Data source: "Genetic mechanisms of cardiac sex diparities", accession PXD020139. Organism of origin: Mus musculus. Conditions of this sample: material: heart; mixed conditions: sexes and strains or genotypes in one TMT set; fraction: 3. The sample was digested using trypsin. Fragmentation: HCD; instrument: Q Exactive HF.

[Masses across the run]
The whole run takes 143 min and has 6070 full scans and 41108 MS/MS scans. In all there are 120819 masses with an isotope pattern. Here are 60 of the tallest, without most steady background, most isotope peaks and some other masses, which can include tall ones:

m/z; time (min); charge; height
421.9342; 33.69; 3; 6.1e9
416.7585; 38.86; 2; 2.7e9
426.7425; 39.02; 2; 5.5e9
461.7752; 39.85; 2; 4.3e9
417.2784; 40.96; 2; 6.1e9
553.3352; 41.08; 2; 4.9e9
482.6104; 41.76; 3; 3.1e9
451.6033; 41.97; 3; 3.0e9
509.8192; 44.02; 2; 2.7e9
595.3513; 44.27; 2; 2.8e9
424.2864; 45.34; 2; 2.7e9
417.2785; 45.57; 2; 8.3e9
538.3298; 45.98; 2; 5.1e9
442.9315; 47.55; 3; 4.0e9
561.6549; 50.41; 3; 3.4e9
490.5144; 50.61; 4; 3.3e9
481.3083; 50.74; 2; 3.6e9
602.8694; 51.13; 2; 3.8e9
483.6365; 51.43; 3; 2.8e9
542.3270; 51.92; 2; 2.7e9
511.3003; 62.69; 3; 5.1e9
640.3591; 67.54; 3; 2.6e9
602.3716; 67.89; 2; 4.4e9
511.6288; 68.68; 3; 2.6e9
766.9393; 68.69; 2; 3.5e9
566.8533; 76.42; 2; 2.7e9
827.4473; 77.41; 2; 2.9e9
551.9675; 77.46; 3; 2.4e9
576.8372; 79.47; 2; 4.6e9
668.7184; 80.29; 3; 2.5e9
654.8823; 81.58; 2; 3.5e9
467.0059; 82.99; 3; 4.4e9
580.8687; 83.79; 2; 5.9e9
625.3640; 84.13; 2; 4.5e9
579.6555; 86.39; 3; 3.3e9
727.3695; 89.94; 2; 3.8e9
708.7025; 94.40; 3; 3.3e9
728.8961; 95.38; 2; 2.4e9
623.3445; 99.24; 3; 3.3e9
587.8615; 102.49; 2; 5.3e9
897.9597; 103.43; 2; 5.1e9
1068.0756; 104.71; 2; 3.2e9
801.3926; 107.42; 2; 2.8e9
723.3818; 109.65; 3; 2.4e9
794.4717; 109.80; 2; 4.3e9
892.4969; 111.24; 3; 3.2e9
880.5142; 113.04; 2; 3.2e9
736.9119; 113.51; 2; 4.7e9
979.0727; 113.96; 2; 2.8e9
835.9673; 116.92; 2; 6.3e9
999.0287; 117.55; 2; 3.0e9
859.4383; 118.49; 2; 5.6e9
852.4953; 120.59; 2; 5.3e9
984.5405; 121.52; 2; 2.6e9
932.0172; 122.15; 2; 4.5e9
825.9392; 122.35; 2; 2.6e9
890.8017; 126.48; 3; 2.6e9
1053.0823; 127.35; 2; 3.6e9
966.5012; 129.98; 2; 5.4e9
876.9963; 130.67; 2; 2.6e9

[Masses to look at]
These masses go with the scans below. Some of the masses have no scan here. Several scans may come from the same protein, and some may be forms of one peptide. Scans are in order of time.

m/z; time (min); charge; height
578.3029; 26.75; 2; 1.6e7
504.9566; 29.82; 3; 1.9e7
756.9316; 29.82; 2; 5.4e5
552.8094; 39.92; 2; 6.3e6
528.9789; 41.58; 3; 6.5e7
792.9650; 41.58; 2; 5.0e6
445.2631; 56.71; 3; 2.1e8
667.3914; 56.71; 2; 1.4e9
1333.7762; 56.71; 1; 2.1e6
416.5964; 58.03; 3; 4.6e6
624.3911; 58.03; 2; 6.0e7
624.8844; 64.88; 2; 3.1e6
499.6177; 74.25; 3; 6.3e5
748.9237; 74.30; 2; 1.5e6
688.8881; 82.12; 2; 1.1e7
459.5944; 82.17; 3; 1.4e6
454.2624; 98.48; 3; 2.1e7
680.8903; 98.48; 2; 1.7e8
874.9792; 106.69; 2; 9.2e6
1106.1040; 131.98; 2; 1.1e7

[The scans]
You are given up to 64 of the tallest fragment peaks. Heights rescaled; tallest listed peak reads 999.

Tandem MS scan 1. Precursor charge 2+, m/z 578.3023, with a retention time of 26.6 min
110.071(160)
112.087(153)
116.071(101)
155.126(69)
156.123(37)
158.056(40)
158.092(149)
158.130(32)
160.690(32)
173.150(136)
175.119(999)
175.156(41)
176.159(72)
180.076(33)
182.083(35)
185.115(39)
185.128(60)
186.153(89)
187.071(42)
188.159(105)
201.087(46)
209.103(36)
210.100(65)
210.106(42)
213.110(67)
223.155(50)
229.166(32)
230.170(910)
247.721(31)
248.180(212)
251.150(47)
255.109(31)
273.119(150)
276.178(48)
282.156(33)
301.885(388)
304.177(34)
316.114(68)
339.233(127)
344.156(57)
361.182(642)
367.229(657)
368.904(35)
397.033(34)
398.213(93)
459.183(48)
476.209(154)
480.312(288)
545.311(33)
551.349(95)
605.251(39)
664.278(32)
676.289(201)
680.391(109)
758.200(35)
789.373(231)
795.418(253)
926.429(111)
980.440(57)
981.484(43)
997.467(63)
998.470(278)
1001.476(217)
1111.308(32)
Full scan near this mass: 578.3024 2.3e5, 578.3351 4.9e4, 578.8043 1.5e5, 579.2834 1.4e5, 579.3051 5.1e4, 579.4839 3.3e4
Annotation: immonium H 110.071 | immonium R-NH3 112.087 | y1-NH3 158.092 | y1 175.119 | internal IA 185.128 | internal DA 187.071 | internal AE 201.087 | tag ion 230.170 | y2-NH3 273.119 | internal AED 316.114 | a1 339.233 | y3-NH3 344.156 | y3 361.182 | b1 367.229 | b5^2 398.213 | y4-NH3 459.183 | y4 476.209 | b2 480.312 | b3 551.349 | y5 605.251 | y6 676.289 | b4 680.391 | y7 789.373 | b5 795.418 | b7 981.484
Call: (+229.16)-HIAEDADR
Est. probability: 0.99
Other possibilities: none

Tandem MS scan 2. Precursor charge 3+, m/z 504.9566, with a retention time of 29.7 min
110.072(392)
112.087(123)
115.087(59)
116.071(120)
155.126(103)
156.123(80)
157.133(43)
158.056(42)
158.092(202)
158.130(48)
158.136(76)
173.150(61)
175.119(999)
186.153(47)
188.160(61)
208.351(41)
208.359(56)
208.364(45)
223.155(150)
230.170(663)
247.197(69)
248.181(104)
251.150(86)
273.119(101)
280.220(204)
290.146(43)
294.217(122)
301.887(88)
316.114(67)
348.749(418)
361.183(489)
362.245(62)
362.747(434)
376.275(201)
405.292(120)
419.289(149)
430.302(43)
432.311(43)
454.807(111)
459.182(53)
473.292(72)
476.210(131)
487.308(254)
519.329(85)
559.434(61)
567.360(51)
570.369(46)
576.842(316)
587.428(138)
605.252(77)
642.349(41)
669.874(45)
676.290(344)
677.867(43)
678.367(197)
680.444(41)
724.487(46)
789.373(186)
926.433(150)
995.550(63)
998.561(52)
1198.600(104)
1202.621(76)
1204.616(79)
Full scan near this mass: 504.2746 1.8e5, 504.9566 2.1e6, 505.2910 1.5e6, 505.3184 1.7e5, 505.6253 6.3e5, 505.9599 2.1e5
Against scan 1, the neutral mass is about 357.26 Da heavier. Recurring here: scan 1's y1, y3, y4, y5, y6 and y7. Moved by the same mass, divided by the ion's charge: that scan's b1 to 724.487 (b2 here), b5^2 to 576.842 (b6^2 here).
Annotation: immonium H 110.072 | immonium R-NH3 112.087 | y1-NH3 158.092 | y1 175.119 | internal HI-CO 223.155 | tag ion 230.170 | internal HI 251.150 | y2-NH3 273.119 | y2 290.146 | b1^2 294.217 | internal AED 316.114 | y3 361.183 | b2^2 362.747 | b3^2 419.289 | b4^2 454.807 | y4-NH3 459.182 | y4 476.210 | b5^2 519.329 | a1 559.434 | b6^2 576.842 | b1 587.428 | y5 605.252 | b8^2 669.874 | y6 676.290 | b2 724.487 | y7 789.373 | y8 926.433
Call: (+229.16)-K(+229.16)HIAEDADR
Est. probability: 0.99
Other possibilities: none

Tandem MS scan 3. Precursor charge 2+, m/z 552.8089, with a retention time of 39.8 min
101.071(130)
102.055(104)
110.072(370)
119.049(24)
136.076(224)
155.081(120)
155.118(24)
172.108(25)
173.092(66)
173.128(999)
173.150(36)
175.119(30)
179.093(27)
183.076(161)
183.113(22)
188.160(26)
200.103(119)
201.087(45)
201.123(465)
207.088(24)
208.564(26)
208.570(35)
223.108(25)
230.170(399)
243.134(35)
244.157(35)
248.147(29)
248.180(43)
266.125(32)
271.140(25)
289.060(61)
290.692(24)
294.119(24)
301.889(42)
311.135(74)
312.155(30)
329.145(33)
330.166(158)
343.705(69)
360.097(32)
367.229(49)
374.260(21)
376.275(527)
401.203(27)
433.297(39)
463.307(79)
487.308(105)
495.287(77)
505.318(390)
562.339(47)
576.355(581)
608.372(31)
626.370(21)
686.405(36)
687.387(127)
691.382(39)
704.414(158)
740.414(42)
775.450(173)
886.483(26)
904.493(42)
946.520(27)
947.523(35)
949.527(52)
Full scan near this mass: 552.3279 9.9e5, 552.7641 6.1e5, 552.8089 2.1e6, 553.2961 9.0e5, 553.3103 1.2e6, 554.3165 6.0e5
Annotation: immonium Q 101.071 | immonium E 102.055 | internal AQ-CO 172.108 | internal EA-CO 173.092 | a2 173.128 | internal EA-H2O 183.076 | b2-H2O 183.113 | internal AQ 200.103 | internal EA 201.087 | b2 201.123 | tag ion 230.170 | internal LE 243.134 | internal AQA 271.140 | internal EAQ-H2O 311.135 | b3-H2O 312.155 | internal EAQ 329.145 | b3 330.166 | y4-H2O^2 343.705 | y1 376.275 | b4 401.203 | y2-H2O 487.308 | y2 505.318 | y3 576.355 | y4-H2O 686.405 | y4-NH3 687.387 | y4 704.414 | y5 775.450 | y6-H2O 886.483 | y6 904.493
Call: SLEAQAEK(+229.16)
Est. probability: 0.99
Other possibilities: none

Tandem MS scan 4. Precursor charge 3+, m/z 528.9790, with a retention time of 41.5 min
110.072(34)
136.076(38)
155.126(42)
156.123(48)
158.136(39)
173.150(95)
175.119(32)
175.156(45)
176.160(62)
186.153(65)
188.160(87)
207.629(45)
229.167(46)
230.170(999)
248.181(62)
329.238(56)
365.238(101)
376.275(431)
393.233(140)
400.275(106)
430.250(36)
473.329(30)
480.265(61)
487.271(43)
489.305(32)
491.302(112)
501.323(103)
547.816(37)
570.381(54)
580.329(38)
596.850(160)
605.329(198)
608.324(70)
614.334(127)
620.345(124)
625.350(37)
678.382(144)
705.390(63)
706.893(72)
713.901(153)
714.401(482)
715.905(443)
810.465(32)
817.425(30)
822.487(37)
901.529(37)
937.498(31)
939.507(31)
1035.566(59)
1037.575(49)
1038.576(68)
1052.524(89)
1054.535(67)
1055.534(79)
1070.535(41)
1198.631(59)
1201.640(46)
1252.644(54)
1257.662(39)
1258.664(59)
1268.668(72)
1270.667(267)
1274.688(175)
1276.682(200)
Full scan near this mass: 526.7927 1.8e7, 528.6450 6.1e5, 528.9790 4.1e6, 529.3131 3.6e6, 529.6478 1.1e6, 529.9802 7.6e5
Annotation: immonium Y 136.076 | tag ion 230.170 | a1 365.238 | y1 376.275 | b1 393.233 | b2 480.265 | y4^2 489.305 | y2 491.302 | b5^2 547.816 | a3 580.329 | y6^2 596.850 | b6^2 605.329 | b3 608.324 | y3 620.345
Call: (+229.16)-YSQK(+229.16)EDK(+229.16)
Est. probability: 0.99
Other possibilities: none

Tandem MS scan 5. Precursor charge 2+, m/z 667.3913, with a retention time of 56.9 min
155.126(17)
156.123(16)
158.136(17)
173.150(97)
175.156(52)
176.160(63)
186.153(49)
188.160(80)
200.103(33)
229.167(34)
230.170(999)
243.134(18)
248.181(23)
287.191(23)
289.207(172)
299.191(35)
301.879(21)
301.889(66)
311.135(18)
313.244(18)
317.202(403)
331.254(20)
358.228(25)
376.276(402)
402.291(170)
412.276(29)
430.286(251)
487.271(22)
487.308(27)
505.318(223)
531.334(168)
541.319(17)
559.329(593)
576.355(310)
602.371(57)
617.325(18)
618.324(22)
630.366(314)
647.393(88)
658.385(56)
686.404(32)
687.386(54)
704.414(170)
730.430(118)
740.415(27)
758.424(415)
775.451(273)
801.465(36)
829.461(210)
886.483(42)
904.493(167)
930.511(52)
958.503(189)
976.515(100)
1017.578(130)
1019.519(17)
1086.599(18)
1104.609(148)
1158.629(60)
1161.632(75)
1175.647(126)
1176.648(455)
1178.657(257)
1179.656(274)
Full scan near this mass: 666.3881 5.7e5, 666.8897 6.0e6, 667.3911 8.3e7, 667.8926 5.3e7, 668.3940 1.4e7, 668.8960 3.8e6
Compared with scan 3, the neutral mass is about 229.16 Da heavier. Shared peaks include scan 3's y1, y2, y3, y4, y5 and y6. Moved by the same mass: that scan's b2 to 430.286, b3 to 559.329, b4 to 630.366.
Annotation: internal AQ 200.103 | tag ion 230.170 | internal LE 243.134 | a1 289.207 | b1 317.202 | y1 376.276 | a2 402.291 | b2-H2O 412.276 | b2 430.286 | y2-H2O 487.308 | y2 505.318 | a3 531.334 | b3-H2O 541.319 | b3 559.329 | y3 576.355 | a4 602.371 | b4 630.366 | prec-H2O^2 658.385 | y4-H2O 686.404 | y4-NH3 687.386 | y4 704.414 | a5 730.430 | b5-H2O 740.415 | b5 758.424 | y5 775.451 | a6 801.465 | b6 829.461 | y6-H2O 886.483 | y6 904.493 | a7 930.511 | b7 958.503 | y7 1017.578
Call: (+229.16)-SLEAQAEK(+229.16)
Est. probability: 0.99
Other possibilities: none

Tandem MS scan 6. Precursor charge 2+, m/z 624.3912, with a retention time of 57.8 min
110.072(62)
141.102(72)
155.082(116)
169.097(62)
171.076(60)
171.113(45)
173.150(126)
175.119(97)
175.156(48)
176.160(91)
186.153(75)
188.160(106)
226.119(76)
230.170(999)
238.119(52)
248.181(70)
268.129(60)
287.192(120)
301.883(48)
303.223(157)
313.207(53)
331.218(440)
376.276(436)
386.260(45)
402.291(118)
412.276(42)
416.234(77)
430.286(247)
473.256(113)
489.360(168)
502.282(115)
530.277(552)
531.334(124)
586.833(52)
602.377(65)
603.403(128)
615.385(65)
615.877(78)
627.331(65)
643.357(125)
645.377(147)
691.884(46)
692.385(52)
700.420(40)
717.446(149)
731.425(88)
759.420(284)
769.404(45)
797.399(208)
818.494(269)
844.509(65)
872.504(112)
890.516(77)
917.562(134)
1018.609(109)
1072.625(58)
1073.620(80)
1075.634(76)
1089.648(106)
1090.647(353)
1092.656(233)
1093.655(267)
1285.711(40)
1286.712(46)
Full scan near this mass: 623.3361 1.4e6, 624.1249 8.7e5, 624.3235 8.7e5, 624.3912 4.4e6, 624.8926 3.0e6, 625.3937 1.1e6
Annotation: tag ion 230.170 | a1 303.223 | b1 331.218 | y1 376.276 | a2 402.291 | b2-H2O 412.276 | b2 430.286 | y2 489.360 | b3 531.334 | y3 603.403 | prec-H2O^2 615.385 | prec-NH3^2 615.877 | b4 645.377 | y4-NH3 700.420 | y4 717.446 | a5 731.425 | b5 759.420 | y5 818.494 | a6 844.509 | b6 872.504 | y6 917.562
Call: (+229.16)-TVTNNLK(+229.16)
Est. probability: 0.99
Other possibilities: none

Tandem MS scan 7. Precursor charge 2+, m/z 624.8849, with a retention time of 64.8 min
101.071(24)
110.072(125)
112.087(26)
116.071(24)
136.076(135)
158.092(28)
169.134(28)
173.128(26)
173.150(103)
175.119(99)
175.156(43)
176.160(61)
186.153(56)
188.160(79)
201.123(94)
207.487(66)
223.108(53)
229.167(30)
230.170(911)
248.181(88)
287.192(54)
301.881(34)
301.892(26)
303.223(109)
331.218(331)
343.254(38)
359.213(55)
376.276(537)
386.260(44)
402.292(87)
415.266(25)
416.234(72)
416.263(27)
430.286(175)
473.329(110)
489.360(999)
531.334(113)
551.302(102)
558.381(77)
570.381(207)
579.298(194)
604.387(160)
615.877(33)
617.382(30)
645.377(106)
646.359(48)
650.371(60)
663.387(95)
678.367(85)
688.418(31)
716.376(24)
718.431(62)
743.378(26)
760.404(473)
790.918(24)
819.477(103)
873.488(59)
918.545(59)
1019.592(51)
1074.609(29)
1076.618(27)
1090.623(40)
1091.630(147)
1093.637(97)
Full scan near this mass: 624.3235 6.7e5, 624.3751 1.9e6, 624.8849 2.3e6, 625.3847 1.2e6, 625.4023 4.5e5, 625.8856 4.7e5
Against scan 6, this peptide measures about 0.99 Da heavier. The peaks in common include scan 6's b1, b2, b3, b4, y1 and y2. Moved by the same mass: scan 6's b5 to 760.404, b6 to 873.488, y3 to 604.387, y4 to 718.431, y5 to 819.477.
Annotation: internal VT-CO 173.128 | internal VT 201.123 | tag ion 230.170 | a1 303.223 | b1 331.218 | y1 376.276 | a2 402.292 | b2 430.286 | y2 489.360 | b3 531.334 | y3 604.387 | prec-H2O^2 615.877 | a4 617.382 | b4 645.377 | y4 718.431 | b5-NH3 743.378 | b5 760.404 | y5 819.477 | b6 873.488 | y6 918.545
Call: (+229.16)-TVTNN(+0.98)LK(+229.16)
Est. probability: 0.99
Other possibilities: none

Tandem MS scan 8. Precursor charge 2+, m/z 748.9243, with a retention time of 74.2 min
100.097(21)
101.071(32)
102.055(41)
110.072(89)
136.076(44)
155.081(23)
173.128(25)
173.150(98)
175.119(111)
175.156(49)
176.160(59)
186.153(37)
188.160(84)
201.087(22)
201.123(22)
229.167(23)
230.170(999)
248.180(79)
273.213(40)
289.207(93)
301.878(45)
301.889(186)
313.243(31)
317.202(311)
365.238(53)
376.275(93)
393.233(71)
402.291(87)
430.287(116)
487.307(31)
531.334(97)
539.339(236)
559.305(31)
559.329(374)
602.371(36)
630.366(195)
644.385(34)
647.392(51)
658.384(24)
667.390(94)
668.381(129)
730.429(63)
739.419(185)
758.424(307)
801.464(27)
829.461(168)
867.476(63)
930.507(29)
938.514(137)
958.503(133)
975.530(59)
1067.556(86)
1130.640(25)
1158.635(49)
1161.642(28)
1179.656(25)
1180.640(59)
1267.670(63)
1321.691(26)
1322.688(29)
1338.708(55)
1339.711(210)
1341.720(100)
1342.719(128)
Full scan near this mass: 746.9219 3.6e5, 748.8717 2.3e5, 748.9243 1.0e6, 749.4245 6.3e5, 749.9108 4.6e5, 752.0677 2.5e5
Compared with scan 5, this peptide measures about 163.07 Da heavier. The peaks in common include scan 5's b1, b2, b3, b4, b5, b6 and b7. Moved by the same mass: scan 5's y1 to 539.339 (y2 here), y2 to 668.381 (y3 here), y3 to 739.419 (y4 here), y4 to 867.476 (y5 here), y5 to 938.514 (y6 here).
Annotation: immonium Q 101.071 | immonium E 102.055 | immonium Y 136.076 | internal EA 201.087 | tag ion 230.170 | a1 289.207 | b1 317.202 | a2 402.291 | b2 430.287 | internal EK(+229.16) 487.307 | a3 531.334 | y2 539.339 | b3 559.329 | a4 602.371 | b4 630.366 | b8^2 658.384 | y3 668.381 | a5 730.429 | y4 739.419 | b5 758.424 | a6 801.464 | b6 829.461 | y5 867.476 | a7 930.507 | y6 938.514 | b7 958.503 | y7 1067.556 | y8 1180.640
Call: (+229.16)-SLEAQAEK(+229.16)Y
Est. probability: 0.99
Other possibilities: none

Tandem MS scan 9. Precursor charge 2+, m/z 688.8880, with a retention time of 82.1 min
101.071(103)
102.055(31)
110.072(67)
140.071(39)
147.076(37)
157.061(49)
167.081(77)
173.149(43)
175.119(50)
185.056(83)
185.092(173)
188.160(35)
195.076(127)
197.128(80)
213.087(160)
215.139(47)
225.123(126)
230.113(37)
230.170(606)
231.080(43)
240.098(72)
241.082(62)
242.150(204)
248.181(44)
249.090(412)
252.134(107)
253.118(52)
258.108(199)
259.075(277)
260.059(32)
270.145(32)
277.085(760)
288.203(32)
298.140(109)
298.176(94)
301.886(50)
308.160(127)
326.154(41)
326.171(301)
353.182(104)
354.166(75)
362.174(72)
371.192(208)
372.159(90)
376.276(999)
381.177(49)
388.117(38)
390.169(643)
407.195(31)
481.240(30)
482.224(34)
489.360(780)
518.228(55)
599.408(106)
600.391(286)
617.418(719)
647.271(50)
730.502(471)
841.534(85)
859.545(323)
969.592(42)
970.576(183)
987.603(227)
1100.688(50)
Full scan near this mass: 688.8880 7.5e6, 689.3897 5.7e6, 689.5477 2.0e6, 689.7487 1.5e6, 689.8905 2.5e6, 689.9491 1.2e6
Annotation: immonium Q 101.071 | immonium E 102.055 | b2-CH4SO 213.087 | internal QE-CO 230.113 | tag ion 230.170 | internal QE-H2O 240.098 | internal LQ 242.150 | a2 249.090 | internal QE 258.108 | b2-H2O 259.075 | b2 277.085 | b3-CH4SO 326.171 | internal ELQ-H2O 353.182 | a3 362.174 | internal ELQ 371.192 | b3-H2O 372.159 | y1 376.276 | b3 390.169 | y2 489.360 | b4 518.228 | y3-H2O 599.408 | y3-NH3 600.391 | y3 617.418 | b5 647.271 | y4 730.502 | y5-H2O 841.534 | y5 859.545 | y6-H2O 969.592 | y6-NH3 970.576 | y6 987.603 | y7 1100.688
Call: M(+15.99)ELQEIQLK(+229.16)
Est. probability: 0.50
Other possibilities: M(+15.99)EIQEIQLK(+229.16) - 0.50

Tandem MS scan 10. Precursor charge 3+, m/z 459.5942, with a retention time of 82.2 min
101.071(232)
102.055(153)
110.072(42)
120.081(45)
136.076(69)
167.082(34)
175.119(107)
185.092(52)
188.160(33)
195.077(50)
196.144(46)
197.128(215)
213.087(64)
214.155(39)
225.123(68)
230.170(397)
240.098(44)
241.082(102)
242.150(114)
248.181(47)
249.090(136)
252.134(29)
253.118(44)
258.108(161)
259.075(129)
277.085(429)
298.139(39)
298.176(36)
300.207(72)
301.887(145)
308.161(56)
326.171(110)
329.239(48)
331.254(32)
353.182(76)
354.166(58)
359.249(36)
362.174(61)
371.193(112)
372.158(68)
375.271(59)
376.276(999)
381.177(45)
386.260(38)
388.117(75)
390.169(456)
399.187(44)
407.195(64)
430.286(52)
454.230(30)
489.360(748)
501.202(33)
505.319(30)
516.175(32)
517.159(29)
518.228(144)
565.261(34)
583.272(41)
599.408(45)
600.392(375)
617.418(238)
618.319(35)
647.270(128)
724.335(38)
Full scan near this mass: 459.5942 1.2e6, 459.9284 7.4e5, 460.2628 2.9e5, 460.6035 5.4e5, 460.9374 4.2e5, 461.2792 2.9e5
Annotation: immonium Q 101.071 | immonium E 102.055 | b2-CH4SO 213.087 | internal LQ-CO 214.155 | tag ion 230.170 | internal QE-H2O 240.098 | internal LQ 242.150 | a2 249.090 | internal QE 258.108 | b2-H2O 259.075 | b2 277.085 | b3-CH4SO 326.171 | internal ELQ-H2O 353.182 | y1-NH3 359.249 | a3 362.174 | internal ELQ 371.193 | b3-H2O 372.158 | y1 376.276 | b3 390.169 | b4-CH4SO 454.230 | y2 489.360 | b4-NH3 501.202 | b4 518.228 | b5-CH4SO 583.272 | y3-H2O 599.408 | y3-NH3 600.392 | y3 617.418 | b5 647.270
Call: M(+15.99)ELQEIQLK(+229.16)
Est. probability: 0.50
Other possibilities: M(+15.99)EIQEIQLK(+229.16) - 0.50

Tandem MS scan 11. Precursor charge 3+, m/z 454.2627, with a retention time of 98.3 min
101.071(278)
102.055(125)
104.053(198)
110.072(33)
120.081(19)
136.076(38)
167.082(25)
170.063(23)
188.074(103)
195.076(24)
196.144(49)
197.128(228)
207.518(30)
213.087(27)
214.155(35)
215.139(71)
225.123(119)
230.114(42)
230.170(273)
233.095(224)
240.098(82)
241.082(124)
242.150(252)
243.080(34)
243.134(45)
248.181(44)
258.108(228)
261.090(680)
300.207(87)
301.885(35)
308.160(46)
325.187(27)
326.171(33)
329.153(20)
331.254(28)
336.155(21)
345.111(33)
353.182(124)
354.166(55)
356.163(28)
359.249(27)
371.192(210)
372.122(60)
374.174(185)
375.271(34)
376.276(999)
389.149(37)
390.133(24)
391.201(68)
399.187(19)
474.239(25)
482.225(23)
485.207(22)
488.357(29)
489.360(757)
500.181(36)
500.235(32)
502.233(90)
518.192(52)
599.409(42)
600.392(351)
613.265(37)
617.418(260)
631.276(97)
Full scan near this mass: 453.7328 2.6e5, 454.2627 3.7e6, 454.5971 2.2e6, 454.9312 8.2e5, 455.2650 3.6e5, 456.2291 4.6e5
Annotation: immonium Q 101.071 | immonium E 102.055 | immonium M 104.053 | internal LQ-CO 214.155 | internal EL-CO 215.139 | internal EL-H2O 225.123 | internal QE-CO 230.114 | tag ion 230.170 | a2 233.095 | internal QE-H2O 240.098 | internal LQ 242.150 | b2-H2O 243.080 | internal EL 243.134 | internal QE 258.108 | b2 261.090 | internal ELQ-H2O 353.182 | b3-H2O 356.163 | y1-NH3 359.249 | internal ELQ 371.192 | b3 374.174 | y1 376.276 | a4 474.239 | b4-NH3 485.207 | y2 489.360 | internal ELQE 500.235 | b4 502.233 | y3-H2O 599.409 | y3-NH3 600.392 | b5-H2O 613.265 | y3 617.418 | b5 631.276
Call: MELQEIQLK(+229.16)
Est. probability: 0.50
Other possibilities: MEIQEIQLK(+229.16) - 0.50

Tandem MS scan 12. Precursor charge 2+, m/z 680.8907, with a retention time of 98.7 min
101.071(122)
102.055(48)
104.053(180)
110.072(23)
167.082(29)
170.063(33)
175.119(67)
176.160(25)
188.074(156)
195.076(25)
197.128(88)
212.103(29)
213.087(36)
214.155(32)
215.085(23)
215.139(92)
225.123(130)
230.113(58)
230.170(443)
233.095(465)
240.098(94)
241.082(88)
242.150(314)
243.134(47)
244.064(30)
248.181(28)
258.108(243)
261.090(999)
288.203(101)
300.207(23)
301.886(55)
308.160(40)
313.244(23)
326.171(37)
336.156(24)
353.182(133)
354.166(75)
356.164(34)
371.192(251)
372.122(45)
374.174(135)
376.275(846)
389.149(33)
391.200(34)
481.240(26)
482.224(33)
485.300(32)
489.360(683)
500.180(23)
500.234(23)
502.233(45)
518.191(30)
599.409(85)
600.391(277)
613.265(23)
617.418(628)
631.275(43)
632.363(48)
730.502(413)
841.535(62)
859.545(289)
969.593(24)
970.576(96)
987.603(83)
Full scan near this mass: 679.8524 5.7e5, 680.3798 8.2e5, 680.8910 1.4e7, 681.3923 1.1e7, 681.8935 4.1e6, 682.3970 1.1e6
Annotation: immonium Q 101.071 | immonium E 102.055 | immonium M 104.053 | internal LQ-CO 214.155 | internal EL-CO 215.139 | internal EL-H2O 225.123 | internal QE-CO 230.113 | tag ion 230.170 | a2 233.095 | internal QE-H2O 240.098 | internal LQ 242.150 | internal EL 243.134 | internal QE 258.108 | b2 261.090 | internal ELQ-H2O 353.182 | b3-H2O 356.164 | internal ELQ 371.192 | b3 374.174 | y1 376.275 | y6-H2O^2 485.300 | y2 489.360 | internal ELQE 500.234 | b4 502.233 | y3-H2O 599.409 | y3-NH3 600.391 | b5-H2O 613.265 | y3 617.418 | b5 631.275 | y4 730.502 | y5-H2O 841.535 | y5 859.545 | y6-H2O 969.593 | y6-NH3 970.576 | y6 987.603
Call: MELQEIQLK(+229.16)
Est. probability: 0.50
Other possibilities: MEIQEIQLK(+229.16) - 0.50

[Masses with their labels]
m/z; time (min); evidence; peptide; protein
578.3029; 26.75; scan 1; (+229.16)-HIAEDADR; Tpm1
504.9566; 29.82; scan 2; (+229.16)-K(+229.16)HIAEDADR; Tpm1
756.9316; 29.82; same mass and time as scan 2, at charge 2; (+229.16)-K(+229.16)HIAEDADR; Tpm1
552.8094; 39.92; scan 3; SLEAQAEK(+229.16); Tpm1 (or a close relative)
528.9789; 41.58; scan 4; (+229.16)-YSQK(+229.16)EDK(+229.16); Tpm1 (or a close relative)
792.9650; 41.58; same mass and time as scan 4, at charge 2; (+229.16)-YSQK(+229.16)EDK(+229.16); Tpm1 (or a close relative)
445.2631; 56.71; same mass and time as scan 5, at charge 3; (+229.16)-SLEAQAEK(+229.16); Tpm1 (or a close relative)
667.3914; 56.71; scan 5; (+229.16)-SLEAQAEK(+229.16); Tpm1 (or a close relative)
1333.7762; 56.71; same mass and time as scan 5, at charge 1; (+229.16)-SLEAQAEK(+229.16); Tpm1 (or a close relative)
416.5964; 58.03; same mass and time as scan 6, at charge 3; (+229.16)-TVTNNLK(+229.16); Tpm1
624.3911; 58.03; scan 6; (+229.16)-TVTNNLK(+229.16); Tpm1
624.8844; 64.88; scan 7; (+229.16)-TVTNN(+0.98)LK(+229.16); Tpm1
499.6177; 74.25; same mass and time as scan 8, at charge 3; (+229.16)-SLEAQAEK(+229.16)Y; Tpm1 (or a close relative)
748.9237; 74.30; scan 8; (+229.16)-SLEAQAEK(+229.16)Y; Tpm1 (or a close relative)
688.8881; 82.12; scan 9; M(+15.99)ELQEIQLK(+229.16) (I or L uncertain); Tpm1 (or a close relative)
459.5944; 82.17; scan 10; M(+15.99)ELQEIQLK(+229.16) (I or L uncertain); Tpm1 (or a close relative)
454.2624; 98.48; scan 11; MELQEIQLK(+229.16) (I or L uncertain); Tpm1 (or a close relative)
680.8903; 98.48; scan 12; MELQEIQLK(+229.16) (I or L uncertain); Tpm1 (or a close relative)
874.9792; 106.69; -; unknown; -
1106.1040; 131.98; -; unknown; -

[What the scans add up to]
- Scans 1, 2, 3, 4, 5, 6, 7, 8, 9, 10, 11 and 12: 7 peptides of Tropomyosin alpha-1 chain (Tpm1, P58771). These scans cover residues 141-149, 152-160 and 199-220 of its 284 residues. 4 of the peptides could also come from a close relative.